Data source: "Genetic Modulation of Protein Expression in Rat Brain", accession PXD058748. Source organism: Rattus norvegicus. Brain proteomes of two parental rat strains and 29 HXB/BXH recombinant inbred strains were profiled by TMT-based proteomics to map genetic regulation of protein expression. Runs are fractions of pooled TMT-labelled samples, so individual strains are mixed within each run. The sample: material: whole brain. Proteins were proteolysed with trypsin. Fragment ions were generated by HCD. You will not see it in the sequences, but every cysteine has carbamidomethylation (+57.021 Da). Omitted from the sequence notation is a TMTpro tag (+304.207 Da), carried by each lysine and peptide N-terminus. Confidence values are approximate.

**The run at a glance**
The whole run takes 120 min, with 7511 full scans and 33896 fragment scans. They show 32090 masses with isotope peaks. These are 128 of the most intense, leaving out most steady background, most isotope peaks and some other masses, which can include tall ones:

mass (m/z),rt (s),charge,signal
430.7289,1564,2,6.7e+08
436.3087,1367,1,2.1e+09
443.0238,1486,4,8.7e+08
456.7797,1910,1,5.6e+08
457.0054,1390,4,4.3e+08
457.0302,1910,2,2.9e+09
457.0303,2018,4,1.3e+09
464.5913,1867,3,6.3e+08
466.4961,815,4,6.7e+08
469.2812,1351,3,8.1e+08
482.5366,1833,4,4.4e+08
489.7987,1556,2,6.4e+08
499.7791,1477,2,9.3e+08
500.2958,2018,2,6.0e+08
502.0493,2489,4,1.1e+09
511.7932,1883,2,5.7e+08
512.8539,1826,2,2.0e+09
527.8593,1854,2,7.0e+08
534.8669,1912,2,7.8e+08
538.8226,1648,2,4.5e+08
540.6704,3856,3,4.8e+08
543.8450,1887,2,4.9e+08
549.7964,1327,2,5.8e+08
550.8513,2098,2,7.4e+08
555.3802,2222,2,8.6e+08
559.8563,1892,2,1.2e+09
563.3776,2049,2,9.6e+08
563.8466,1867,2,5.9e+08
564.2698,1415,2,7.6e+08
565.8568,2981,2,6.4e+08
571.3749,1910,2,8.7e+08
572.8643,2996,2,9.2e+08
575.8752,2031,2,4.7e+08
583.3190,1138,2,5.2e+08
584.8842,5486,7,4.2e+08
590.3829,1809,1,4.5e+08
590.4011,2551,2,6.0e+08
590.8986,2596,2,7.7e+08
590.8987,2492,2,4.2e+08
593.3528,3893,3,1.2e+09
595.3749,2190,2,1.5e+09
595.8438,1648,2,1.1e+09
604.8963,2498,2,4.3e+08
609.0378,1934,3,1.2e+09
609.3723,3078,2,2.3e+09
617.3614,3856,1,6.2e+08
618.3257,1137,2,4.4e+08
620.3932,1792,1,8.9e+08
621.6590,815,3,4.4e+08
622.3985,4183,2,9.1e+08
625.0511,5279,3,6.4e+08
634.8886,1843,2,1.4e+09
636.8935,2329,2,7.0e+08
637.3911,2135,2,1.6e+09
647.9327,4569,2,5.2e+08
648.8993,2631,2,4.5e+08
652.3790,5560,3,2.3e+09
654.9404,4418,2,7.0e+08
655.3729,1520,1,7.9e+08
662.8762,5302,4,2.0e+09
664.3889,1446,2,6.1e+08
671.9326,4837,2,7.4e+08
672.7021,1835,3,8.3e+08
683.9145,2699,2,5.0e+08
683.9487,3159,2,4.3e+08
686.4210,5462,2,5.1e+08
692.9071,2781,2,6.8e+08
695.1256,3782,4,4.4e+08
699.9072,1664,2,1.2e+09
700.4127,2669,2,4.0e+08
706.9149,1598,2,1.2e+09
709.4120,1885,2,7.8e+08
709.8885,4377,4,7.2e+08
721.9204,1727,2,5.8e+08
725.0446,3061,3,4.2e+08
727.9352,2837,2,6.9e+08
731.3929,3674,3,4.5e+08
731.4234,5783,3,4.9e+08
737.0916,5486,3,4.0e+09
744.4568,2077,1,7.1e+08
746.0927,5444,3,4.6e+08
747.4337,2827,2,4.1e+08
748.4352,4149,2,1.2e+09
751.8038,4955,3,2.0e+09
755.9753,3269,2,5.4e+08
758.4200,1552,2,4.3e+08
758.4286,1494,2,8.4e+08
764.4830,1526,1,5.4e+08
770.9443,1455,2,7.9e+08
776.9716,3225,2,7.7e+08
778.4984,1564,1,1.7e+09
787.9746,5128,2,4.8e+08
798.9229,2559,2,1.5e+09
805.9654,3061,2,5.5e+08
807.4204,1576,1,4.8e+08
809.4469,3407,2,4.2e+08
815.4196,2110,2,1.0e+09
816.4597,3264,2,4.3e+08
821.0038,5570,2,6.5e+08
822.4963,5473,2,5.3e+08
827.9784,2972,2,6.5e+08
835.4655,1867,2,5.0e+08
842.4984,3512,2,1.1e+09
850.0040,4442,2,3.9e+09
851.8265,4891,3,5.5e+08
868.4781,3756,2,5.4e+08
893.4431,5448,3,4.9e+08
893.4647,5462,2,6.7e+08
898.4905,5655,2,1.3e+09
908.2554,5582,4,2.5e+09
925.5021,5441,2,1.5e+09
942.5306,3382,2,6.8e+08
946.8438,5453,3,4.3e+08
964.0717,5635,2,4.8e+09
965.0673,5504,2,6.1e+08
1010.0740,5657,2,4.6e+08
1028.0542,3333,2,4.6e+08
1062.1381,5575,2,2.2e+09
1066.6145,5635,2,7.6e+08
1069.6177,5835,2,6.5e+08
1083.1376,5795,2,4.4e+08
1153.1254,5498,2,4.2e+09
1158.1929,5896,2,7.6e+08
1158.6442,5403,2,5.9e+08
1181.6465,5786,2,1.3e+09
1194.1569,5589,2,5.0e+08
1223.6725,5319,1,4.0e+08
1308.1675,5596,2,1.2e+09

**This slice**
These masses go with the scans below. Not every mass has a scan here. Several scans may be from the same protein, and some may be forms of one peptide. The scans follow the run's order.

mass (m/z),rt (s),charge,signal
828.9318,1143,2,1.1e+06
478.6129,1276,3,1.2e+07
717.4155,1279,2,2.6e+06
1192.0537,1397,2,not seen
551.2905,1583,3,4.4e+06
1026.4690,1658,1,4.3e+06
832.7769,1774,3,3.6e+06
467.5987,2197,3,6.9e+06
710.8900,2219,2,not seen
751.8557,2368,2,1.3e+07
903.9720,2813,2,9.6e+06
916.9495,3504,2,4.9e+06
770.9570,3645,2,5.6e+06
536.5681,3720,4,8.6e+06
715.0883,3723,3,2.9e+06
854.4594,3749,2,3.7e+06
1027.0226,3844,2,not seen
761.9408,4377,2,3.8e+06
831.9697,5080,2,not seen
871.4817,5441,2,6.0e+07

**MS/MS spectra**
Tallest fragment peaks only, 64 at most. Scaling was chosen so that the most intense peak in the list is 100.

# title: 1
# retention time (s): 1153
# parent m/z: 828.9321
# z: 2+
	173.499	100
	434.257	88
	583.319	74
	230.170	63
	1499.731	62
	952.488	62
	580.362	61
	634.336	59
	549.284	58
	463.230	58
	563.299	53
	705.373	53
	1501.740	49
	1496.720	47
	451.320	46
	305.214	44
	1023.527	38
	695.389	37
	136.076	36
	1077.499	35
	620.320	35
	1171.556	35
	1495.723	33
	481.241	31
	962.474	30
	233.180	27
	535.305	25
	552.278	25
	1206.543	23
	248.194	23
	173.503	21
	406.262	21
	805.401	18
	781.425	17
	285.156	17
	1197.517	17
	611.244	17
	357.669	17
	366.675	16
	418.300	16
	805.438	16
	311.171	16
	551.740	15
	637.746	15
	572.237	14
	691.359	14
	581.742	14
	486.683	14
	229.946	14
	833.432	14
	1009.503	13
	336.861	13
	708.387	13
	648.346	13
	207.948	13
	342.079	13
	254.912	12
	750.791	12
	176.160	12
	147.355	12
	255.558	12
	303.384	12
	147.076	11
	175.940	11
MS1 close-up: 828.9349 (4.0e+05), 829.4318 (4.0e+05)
Interpreted peaks: 434.257: b1 | 952.488: y6 | 580.362: y2 | 634.336: b3 | 563.299: b2 | 705.373: b4 | 451.320: y1 | 305.214: intact tag | 1023.527: y7 | 695.389: y3 | 1077.499: b8 | 962.474: b7 | 535.305: a2 | 1206.543: b9 | 406.262: a1 | 805.438: a6 | 833.432: b6
First choice: EEAAGAEDEK
Match probability: 99%
From: Calmodulin-regulated spectrin-associated protein 2 (Camsap2, D4AEC2)

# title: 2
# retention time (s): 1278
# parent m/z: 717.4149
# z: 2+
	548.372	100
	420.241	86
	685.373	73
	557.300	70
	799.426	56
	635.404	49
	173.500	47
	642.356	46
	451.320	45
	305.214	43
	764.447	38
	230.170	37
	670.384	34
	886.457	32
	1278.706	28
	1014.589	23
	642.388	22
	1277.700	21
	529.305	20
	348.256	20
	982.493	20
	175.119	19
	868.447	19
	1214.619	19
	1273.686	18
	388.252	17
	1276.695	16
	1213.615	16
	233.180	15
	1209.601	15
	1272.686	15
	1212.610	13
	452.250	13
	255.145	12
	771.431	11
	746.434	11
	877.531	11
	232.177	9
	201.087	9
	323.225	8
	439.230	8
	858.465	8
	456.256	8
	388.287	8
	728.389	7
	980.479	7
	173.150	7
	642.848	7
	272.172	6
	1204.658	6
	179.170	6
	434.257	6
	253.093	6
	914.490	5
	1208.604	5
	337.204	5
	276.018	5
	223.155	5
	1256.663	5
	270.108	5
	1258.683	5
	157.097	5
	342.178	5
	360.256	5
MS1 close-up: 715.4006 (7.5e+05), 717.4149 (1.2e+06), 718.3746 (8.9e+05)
Interpreted peaks: 548.372: y2 | 420.241: b1 | 557.300: b2 | 799.426: b4 | 635.404: y3 | 451.320: y1 | 305.214: intact tag | 764.447: y4 | 670.384: b3 | 886.457: b5 | 1014.589: y6 | 642.388: a3 | 529.305: a2 | 868.447: b5-H2O | 771.431: a4 | 746.434: y4-H2O | 877.531: y5 | 858.465: a5
First choice: DHIESPK
Match probability: 99%
From: Calmodulin-regulated spectrin-associated protein 2 (Camsap2, D4AEC2)

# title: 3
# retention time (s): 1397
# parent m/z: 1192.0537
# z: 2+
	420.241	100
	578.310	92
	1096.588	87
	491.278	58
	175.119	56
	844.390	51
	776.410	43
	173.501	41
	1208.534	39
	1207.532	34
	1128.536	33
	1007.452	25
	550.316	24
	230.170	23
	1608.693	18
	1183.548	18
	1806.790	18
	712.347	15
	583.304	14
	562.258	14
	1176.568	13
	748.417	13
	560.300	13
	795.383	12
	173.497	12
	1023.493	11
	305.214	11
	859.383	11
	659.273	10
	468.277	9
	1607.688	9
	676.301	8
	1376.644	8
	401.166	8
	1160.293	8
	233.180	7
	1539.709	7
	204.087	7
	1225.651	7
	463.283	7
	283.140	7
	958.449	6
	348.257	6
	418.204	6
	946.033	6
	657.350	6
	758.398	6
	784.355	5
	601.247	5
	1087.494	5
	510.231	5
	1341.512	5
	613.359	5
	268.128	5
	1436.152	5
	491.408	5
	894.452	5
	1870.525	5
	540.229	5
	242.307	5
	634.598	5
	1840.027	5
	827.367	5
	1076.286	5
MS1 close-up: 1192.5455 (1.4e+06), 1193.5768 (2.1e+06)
Interpreted peaks: 420.241: b1 | 578.310: b3 | 491.278: b2 | 175.119: y1 | 844.390: y9 | 776.410: b5 | 1208.534: y12 isotope | 1207.532: y12 | 1007.452: y10 | 550.316: a3 | 1183.548: p-NH3(2+) | 562.258: y6 | 1176.568: b9 | 748.417: a5 | 560.300: b3-H2O | 305.214: intact tag | 659.273: y7-NH3 | 1607.688: y16 | 676.301: y7 | 1376.644: b11 | 401.166: int. PSTD | 1539.709: b12 | 463.283: a2 | 283.140: int. PAN | 418.204: y4 | 657.350: b4-H2O | 758.398: b5-H2O | 601.247: int. PSTDAE | 827.367: y9-NH3
First choice: DASPTPSTDAEYPANGSGADR
Match probability: 99%
From: Cytoplasmic protein (Nck2, A6INR5)

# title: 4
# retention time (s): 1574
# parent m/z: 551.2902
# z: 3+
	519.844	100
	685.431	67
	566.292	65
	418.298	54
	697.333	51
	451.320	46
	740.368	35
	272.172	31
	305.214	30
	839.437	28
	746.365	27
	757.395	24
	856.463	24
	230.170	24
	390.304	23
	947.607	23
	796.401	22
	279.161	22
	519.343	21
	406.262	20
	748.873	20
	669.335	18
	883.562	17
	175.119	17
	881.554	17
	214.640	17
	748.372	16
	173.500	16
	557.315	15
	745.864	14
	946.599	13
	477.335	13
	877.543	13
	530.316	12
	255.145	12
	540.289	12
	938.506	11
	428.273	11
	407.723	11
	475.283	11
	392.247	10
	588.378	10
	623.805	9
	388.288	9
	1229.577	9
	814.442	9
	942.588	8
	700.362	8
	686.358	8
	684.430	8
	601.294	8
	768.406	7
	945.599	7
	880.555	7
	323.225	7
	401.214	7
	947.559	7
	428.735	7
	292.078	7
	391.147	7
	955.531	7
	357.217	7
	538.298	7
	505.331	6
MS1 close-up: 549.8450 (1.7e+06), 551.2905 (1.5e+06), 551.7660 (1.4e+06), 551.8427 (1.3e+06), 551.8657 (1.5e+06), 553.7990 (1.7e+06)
Interpreted peaks: 566.292: b2 | 697.333: b3 | 740.368: y6-NH3 | 272.172: y2 | 305.214: intact tag | 839.437: y7-NH3 | 757.395: y6 | 856.463: y7 | 796.401: b4 | 279.161: y4(2+) | 406.262: b1 | 669.335: a3 | 175.119: y1 | 214.640: y3(2+) | 557.315: y4 | 255.145: y2-NH3 | 540.289: y4-NH3 | 938.506: y8-NH3 | 428.273: y3 | 623.805: y10(2+) | 1229.577: y10-NH3 | 686.358: y5 | 768.406: a4 | 428.735: y7(2+) | 391.147: int. CMV | 955.531: y8 | 538.298: a2
First choice: TCMVVAEERPR
Match probability: 99%
From: Disco-interacting protein 2 homolog A (Dip2a, F1LZ43)

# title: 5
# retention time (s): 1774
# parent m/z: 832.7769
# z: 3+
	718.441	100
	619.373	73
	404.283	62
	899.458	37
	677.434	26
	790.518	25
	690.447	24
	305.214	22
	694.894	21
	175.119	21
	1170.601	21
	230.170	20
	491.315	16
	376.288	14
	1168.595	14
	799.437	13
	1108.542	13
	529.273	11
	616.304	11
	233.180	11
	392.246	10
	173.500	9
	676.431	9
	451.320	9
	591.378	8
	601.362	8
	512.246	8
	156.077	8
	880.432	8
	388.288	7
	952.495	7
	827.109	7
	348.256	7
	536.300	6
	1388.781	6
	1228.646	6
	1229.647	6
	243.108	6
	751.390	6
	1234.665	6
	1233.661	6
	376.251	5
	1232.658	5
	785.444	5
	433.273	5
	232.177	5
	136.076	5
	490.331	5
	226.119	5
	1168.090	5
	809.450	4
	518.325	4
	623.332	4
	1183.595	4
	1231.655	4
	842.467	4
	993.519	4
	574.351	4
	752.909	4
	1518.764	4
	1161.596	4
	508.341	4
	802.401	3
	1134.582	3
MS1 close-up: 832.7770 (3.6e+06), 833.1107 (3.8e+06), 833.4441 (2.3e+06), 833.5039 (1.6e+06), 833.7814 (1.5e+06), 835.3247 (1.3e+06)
Interpreted peaks: 718.441: int. LDGK | 899.458: y8 | 305.214: intact tag | 694.894: y10(2+) | 175.119: y1 | 799.437: b10(2+) | 1108.542: b8 | 529.273: y4 | 616.304: y5 | 392.246: b1 | 512.246: y4-NH3 | 880.432: b6 | 827.109: p-NH3(3+) | 536.300: b3 | 1388.781: y10 | 751.390: b5 | 623.332: b4 | 993.519: b7 | 1161.596: b17(2+) | 802.401: y7
First choice: SGSSQELDGKPSVSPQER
Match probability: 99%
From: Serine/arginine repetitive matrix 2 (Srrm2, A0A8I6A2Y2)

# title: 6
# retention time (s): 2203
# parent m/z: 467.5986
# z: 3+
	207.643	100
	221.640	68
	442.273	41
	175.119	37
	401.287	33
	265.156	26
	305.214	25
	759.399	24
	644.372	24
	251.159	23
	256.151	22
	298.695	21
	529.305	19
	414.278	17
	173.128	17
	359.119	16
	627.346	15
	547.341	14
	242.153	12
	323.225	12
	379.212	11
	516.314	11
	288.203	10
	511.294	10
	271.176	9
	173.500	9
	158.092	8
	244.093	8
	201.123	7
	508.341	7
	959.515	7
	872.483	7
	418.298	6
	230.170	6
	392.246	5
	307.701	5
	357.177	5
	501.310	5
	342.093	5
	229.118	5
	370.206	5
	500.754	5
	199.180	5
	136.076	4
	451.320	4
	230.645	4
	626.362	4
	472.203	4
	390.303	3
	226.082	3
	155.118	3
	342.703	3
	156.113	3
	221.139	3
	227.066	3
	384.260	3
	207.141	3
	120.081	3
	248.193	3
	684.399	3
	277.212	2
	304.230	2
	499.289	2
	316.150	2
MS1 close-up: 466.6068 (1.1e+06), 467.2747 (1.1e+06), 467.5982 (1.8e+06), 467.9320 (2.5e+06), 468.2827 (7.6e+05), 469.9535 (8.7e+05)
Interpreted peaks: 221.640: b1(2+) | 442.273: b1 | 175.119: y1 | 401.287: y3 | 265.156: b2(2+) | 305.214: intact tag | 759.399: y6 | 644.372: y5 | 256.151: b2-H2O(2+) | 529.305: b2 | 414.278: a1 | 173.128: int. SL-CO | 359.119: int. DQD | 627.346: y5-NH3 | 379.212: b4(2+) | 516.314: y4 | 288.203: y2 | 511.294: b2-H2O | 271.176: y2-NH3 | 158.092: y1-NH3 | 244.093: int. DQ | 201.123: int. SL | 959.515: y8 | 872.483: y7 | 357.177: int. LDQ | 501.310: a2 | 229.118: int. LD | 370.206: b4-H2O(2+) | 500.754: b6(2+) | 626.362: y5-H2O | 472.203: int. LDQD | 384.260: y3-NH3 | 499.289: y4-NH3 | 316.150: int. SLD
First choice: HSLDQDLLR
Match probability: 99%
From: Isoform 2 of Serine/threonine-protein kinase TAO2 (Taok2, Q9JLS3-2) (or a close relative)

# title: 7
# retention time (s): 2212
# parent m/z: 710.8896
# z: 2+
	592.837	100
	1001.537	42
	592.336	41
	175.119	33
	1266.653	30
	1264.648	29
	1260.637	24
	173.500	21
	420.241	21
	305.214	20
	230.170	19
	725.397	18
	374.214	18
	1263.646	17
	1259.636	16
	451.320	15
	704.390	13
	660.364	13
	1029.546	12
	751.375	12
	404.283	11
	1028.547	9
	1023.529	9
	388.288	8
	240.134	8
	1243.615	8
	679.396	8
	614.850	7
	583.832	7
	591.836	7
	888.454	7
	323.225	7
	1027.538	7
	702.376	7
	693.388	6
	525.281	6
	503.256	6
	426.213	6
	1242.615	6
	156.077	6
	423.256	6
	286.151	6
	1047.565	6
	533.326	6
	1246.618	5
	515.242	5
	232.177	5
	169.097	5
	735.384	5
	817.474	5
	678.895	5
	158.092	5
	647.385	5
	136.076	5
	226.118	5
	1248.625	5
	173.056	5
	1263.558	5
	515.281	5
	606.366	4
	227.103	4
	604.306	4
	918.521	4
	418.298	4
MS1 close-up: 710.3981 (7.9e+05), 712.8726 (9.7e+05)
Interpreted peaks: 1001.537: y9 | 175.119: y1 | 420.241: b1 | 305.214: intact tag | 374.214: y3 | 704.390: b4 | 1029.546: b7-H2O | 888.454: y8 | 702.376: p-NH3(2+) | 503.256: y4 | 286.151: y2-NH3 | 1047.565: b7 | 533.326: b2 | 817.474: b5 | 158.092: y1-NH3 | 604.306: y5 | 918.521: b6
First choice: DLGNLTEAQR
Match probability: 99%
From: Starch-binding domain-containing protein 1 (Stbd1, Q5FVN1)

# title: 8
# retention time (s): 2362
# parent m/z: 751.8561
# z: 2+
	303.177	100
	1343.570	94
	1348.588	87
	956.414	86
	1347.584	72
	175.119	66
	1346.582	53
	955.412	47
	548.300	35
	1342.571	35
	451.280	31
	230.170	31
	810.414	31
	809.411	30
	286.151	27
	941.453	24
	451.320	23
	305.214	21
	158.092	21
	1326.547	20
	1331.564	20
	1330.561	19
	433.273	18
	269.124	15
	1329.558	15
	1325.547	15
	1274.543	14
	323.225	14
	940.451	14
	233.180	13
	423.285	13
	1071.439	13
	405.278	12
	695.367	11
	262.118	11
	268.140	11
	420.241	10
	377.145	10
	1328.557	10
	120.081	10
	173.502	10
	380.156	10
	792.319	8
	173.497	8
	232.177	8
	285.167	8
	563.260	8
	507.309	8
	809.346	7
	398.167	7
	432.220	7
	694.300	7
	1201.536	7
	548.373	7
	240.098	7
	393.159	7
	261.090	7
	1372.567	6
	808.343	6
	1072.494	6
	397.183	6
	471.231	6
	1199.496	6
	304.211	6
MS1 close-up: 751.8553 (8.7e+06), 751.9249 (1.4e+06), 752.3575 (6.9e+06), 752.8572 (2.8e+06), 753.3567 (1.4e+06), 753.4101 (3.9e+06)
Interpreted peaks: 303.177: y2 | 175.119: y1 | 955.412: y7 | 548.300: b2 | 810.414: b4 isotope | 809.411: b4 | 286.151: y2-NH3 | 305.214: intact tag | 158.092: y1-NH3 | 433.273: b1 | 940.451: b5 | 405.278: a1 | 695.367: b3 | 377.145: int. DFN | 120.081: immonium F | 285.167: y2-H2O | 563.260: y4 | 432.220: y3 | 694.300: y5 | 393.159: int. FNM | 808.343: y6
First choice: QDFNMMEQR
Match probability: 99%
From: Gamma-adducin (Add3, Q62847)

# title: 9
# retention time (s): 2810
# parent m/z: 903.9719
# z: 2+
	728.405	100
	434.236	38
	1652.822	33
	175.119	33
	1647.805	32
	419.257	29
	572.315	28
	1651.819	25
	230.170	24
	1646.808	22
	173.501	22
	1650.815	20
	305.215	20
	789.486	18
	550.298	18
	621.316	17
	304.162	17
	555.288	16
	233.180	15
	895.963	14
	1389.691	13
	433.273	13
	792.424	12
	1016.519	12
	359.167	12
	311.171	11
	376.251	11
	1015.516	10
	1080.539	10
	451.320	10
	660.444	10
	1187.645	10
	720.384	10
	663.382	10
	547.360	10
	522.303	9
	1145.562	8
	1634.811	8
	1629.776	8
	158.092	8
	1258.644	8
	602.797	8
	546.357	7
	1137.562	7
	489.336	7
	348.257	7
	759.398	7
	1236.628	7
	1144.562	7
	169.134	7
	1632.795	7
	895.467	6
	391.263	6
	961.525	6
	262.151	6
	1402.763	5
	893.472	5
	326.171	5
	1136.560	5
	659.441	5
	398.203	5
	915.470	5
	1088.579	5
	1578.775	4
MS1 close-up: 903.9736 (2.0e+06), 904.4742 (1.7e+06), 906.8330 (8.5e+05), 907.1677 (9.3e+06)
Interpreted peaks: 728.405: y7 | 175.119: y1 | 419.257: b1 | 572.315: y5 | 305.215: intact tag | 550.298: b2 | 555.288: y5-NH3 | 792.424: b4 | 1016.519: y10 isotope | 359.167: y3-NH3 | 311.171: int. PVN | 1015.516: y10 | 663.382: b3 | 522.303: a2 | 1145.562: y11 isotope | 158.092: y1-NH3 | 1144.562: y11 | 391.263: a1 | 262.151: y2 | 893.472: b5 | 1136.560: b8 | 398.203: int. PVNS
First choice: NMLETADGVPVNSR
Match probability: 99%
From: Disco-interacting protein 2 homolog A (Dip2a, F1LZ43)

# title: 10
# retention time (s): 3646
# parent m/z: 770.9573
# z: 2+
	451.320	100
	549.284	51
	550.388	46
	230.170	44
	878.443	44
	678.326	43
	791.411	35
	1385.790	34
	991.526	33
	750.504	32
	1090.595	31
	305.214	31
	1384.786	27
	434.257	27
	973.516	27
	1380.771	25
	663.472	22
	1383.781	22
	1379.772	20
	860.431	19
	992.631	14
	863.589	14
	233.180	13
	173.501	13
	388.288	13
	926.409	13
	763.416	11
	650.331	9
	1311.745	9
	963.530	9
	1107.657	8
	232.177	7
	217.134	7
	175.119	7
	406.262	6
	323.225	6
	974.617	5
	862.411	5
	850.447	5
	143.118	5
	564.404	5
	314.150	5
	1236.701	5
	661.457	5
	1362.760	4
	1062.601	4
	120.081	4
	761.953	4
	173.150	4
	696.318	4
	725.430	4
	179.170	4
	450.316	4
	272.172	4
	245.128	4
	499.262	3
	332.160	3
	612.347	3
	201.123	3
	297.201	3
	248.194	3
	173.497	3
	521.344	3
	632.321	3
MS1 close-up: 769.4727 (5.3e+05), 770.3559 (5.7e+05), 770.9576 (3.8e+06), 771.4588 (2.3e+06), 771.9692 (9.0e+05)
Interpreted peaks: 451.320: y1 | 549.284: b2 | 550.388: y2 | 878.443: b5 | 678.326: b3 | 791.411: b4 | 991.526: b6 | 750.504: y4 | 1090.595: b7 | 305.214: intact tag | 434.257: b1 | 973.516: b6-H2O | 663.472: y3 | 860.431: b5-H2O | 992.631: y6 | 863.589: y5 | 763.416: a4 | 650.331: a3 | 963.530: a6 | 1107.657: y7 | 406.262: a1 | 974.617: y6-H2O | 850.447: a5 | 1062.601: a7 | 761.953: p-H2O(2+) | 201.123: int. LS
First choice: EDELSLVK
Match probability: 99%
From: Cytoplasmic protein (Nck2, A6INR5)

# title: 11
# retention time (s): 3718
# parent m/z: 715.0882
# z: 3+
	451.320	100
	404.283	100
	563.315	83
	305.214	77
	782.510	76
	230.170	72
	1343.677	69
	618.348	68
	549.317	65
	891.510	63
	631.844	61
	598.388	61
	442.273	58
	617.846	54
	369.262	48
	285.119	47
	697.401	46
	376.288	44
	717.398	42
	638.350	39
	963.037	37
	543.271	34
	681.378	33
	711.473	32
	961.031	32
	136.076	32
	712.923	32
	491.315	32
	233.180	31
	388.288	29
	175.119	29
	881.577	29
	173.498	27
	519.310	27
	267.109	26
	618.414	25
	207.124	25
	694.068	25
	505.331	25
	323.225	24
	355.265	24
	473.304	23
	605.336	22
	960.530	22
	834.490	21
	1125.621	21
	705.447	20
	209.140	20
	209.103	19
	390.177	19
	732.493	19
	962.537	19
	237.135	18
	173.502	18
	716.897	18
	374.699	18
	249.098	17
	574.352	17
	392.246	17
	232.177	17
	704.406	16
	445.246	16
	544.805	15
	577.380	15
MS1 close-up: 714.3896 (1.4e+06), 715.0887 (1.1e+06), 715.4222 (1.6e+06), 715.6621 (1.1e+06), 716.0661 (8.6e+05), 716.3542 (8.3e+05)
Interpreted peaks: 451.320: y1 | 404.283: b1 | 563.315: b8(2+) | 305.214: intact tag | 782.510: y4 | 891.510: b6 | 631.844: b9(2+) | 598.388: y2 | 376.288: a1 | 681.378: b10(2+) | 711.473: y3 | 881.577: y5 | 618.414: b3 | 505.331: b2 | 834.490: b5 | 1125.621: b8 | 705.447: b4 | 716.897: b11(2+)
First choice: VTLSEGPHHVALFK
Match probability: 99%
From: Dynamin-like GTPase OPA1, mitochondrial (Opa1, Q2TA68)

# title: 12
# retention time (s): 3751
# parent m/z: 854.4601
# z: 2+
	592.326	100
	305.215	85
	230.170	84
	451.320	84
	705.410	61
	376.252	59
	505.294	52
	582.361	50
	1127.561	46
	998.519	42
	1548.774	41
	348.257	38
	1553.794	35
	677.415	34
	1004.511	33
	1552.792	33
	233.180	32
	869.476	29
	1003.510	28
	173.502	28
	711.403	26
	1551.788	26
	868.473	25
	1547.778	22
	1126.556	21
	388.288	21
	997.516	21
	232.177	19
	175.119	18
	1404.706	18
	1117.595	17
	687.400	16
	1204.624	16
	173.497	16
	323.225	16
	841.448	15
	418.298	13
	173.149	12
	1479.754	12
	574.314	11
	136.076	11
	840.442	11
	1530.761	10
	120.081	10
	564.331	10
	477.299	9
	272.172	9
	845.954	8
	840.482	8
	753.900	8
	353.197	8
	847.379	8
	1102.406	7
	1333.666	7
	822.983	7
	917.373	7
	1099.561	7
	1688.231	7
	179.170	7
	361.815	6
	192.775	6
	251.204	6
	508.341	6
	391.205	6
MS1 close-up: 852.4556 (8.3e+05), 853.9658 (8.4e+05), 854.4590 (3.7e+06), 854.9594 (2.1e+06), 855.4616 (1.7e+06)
Interpreted peaks: 592.326: b3 | 305.215: intact tag | 451.320: y1 | 705.410: b4 | 376.252: b1 | 505.294: b2 | 582.361: y2 | 348.257: a1 | 677.415: a4 | 1004.511: y5 isotope | 1003.510: y5 | 711.403: y3 | 868.473: b5 | 1126.556: b7 | 997.516: b6 | 687.400: b4-H2O | 574.314: b3-H2O | 136.076: immonium Y | 840.442: y4 | 564.331: a3 | 477.299: a2 | 845.954: p-NH3(2+) | 840.482: a5 | 1099.561: y6-NH3
First choice: AESIYEEMK
Match probability: 99%
From: Trafficking protein particle complex subunit 8 (Trappc8, F1M9W9)

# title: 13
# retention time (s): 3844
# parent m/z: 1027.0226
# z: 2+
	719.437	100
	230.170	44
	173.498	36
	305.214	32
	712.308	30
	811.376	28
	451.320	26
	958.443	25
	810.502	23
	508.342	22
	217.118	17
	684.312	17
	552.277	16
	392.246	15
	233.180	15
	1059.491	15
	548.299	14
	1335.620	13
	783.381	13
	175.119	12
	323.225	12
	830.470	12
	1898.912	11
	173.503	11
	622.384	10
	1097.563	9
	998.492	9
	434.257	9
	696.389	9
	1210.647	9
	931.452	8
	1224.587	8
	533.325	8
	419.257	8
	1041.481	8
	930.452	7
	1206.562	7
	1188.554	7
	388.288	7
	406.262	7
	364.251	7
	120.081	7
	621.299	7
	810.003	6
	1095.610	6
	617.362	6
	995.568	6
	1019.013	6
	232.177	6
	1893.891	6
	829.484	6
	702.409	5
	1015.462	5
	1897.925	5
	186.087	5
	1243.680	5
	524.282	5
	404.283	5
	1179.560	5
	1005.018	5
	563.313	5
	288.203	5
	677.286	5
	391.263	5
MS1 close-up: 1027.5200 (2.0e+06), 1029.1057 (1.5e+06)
Interpreted peaks: 719.437: y4 | 305.214: intact tag | 712.308: b3 | 811.376: b4 | 451.320: y1 | 958.443: b5 | 508.342: y2 | 684.312: a3 | 552.277: b2 | 392.246: b1 | 1059.491: b6 | 783.381: a4 | 830.470: y5-NH3 | 622.384: y3 | 931.452: a5 isotope | 1041.481: b6-H2O | 930.452: a5 | 1206.562: b7 | 1188.554: b7-H2O | 364.251: a1 | 120.081: immonium F | 1095.610: y7 | 702.409: y4-NH3 | 524.282: a2
First choice: SCCVFTFQPNGK
Match probability: 99%
From: Tripartite motif-containing protein 3 (Trim3, O70277)

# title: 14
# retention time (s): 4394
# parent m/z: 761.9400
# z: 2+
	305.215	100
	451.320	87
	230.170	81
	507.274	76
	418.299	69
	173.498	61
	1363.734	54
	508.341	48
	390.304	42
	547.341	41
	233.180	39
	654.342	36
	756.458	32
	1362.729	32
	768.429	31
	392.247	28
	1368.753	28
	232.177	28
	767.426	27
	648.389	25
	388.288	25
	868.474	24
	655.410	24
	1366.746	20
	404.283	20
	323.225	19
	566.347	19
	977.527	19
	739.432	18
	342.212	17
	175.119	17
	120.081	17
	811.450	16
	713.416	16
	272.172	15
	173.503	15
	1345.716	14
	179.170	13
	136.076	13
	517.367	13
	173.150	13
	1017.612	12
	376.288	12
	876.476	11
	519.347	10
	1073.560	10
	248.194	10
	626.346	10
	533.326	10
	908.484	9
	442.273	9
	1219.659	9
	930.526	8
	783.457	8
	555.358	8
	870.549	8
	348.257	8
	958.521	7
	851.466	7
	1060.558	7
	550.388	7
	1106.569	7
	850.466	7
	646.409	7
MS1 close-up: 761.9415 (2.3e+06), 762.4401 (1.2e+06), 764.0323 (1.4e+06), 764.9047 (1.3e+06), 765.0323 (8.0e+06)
Interpreted peaks: 305.215: intact tag | 451.320: y1 | 507.274: b2 | 508.341: y2 | 654.342: b3 | 756.458: y4 | 392.247: b1 | 767.426: b4 | 868.474: b5 | 655.410: y3 | 739.432: y4-NH3 | 120.081: immonium F | 626.346: a3 | 851.466: b5-H2O isotope | 850.466: b5-H2O
First choice: SDFITFGK
Match probability: 99%
From: Protocadherin alpha-4 (Pcdha4, Q767I8)

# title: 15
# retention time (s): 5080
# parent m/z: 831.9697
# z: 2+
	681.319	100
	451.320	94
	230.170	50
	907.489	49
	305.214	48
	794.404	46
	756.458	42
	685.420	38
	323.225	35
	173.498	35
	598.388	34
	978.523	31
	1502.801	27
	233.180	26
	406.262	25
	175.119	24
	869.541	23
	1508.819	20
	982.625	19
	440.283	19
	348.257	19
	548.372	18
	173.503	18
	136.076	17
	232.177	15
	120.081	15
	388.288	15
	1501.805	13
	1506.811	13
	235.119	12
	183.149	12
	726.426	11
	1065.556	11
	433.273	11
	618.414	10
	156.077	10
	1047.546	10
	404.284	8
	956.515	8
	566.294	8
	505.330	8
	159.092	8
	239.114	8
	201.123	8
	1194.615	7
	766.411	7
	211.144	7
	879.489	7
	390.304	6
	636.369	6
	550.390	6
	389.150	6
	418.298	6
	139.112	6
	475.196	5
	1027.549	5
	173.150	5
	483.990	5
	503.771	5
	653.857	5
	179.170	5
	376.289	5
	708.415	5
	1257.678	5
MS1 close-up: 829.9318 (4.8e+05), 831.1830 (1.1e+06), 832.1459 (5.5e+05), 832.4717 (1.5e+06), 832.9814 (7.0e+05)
Interpreted peaks: 681.319: b3 | 451.320: y1 | 907.489: b5 | 305.214: intact tag | 794.404: b4 | 756.458: y4 | 685.420: y3 | 598.388: y2 | 978.523: b6 | 406.262: b1 | 869.541: y5 | 982.625: y6 | 120.081: immonium F | 1065.556: b7 | 1047.546: b7-H2O | 566.294: b2 | 1194.615: b8-H2O | 766.411: a4 | 879.489: a5 | 389.150: int. CDI | 1257.678: y8
First choice: TCDILASFK
Match probability: 99%
From: Serpin B6 (Serpinb6a, A0ABK0LM84)

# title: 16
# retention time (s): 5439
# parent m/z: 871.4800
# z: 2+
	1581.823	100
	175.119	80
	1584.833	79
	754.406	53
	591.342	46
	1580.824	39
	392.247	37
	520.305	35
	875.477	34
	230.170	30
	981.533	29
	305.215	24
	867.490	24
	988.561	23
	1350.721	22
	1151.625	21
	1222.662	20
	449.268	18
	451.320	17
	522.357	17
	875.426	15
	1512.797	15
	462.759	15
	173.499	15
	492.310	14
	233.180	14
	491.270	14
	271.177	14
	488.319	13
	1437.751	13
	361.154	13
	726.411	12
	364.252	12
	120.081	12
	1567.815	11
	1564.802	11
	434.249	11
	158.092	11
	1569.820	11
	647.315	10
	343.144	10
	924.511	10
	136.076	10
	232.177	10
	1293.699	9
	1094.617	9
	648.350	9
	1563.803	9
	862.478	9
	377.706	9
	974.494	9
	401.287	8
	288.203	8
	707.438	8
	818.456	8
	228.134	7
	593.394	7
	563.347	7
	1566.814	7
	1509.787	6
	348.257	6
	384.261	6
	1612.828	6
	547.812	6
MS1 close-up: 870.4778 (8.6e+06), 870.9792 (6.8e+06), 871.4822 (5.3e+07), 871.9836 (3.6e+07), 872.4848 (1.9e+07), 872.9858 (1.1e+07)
Interpreted peaks: 175.119: y1 | 754.406: b5 | 591.342: b4 | 392.247: b1 | 520.305: b3 | 875.477: y8 | 981.533: b8 | 305.215: intact tag | 867.490: b6 | 988.561: y9 | 1350.721: y13 | 1151.625: y10 | 1222.662: y11 | 449.268: b2 | 492.310: a3 | 271.177: y2-NH3 | 488.319: y4 | 361.154: int. ICS | 726.411: a5 | 364.252: a1 | 158.092: y1-NH3 | 343.144: int. ICS-H2O | 924.511: b7 | 136.076: immonium Y | 1293.699: y12 | 1094.617: b9 | 648.350: y5 | 862.478: p-H2O(2+) | 401.287: y3 | 288.203: y2 | 818.456: y7 | 228.134: int. IGG | 563.347: a4 | 384.261: y3-NH3
First choice: SGAAYIGGICSLLR
Match probability: 99%
From: ADAM metallopeptidase domain 22 (Adam22, A0A8I5Y6E8)

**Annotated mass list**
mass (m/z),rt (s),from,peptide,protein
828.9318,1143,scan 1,EEAAGAEDEK,Camsap2
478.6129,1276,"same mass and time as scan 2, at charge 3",DHIESPK,Camsap2
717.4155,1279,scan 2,DHIESPK,Camsap2
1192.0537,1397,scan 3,DASPTPSTDAEYPANGSGADR,Nck2
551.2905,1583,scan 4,TCMVVAEERPR,Dip2a
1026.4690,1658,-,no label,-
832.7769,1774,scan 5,SGSSQELDGKPSVSPQER,Srrm2
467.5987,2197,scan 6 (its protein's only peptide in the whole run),HSLDQDLLR,Taok2 (or a close relative) (rests on one peptide)
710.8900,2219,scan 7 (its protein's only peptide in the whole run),DLGNLTEAQR,Stbd1 (rests on one peptide)
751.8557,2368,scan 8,QDFNMMEQR,Add3
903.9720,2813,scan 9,NMLETADGVPVNSR,Dip2a
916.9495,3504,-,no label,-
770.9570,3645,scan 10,EDELSLVK,Nck2
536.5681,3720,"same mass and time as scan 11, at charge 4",VTLSEGPHHVALFK,Opa1
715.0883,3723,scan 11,VTLSEGPHHVALFK,Opa1
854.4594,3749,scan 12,AESIYEEMK,Trappc8
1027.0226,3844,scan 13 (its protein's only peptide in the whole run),SCCVFTFQPNGK,Trim3 (rests on one peptide)
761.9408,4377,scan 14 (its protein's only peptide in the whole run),SDFITFGK,Pcdha4 (rests on one peptide)
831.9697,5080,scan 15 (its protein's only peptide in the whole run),TCDILASFK,Serpinb6a (rests on one peptide)
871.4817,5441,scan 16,SGAAYIGGICSLLR,Adam22

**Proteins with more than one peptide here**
- Scans 1 and 2: 2 peptides of Calmodulin-regulated spectrin-associated protein 2 (Camsap2, D4AEC2). These scans cover residues 797-806 and 1253-1259 of its 1470 residues.
- Scans 3 and 10: 2 peptides of Cytoplasmic protein (Nck2, A6INR5). These scans cover residues 88-108 and 127-134 of its 380 residues.
- Scans 4 and 9: 2 peptides of Disco-interacting protein 2 homolog A (Dip2a, F1LZ43). These scans cover residues 245-258 and 1267-1277 of its 1571 residues.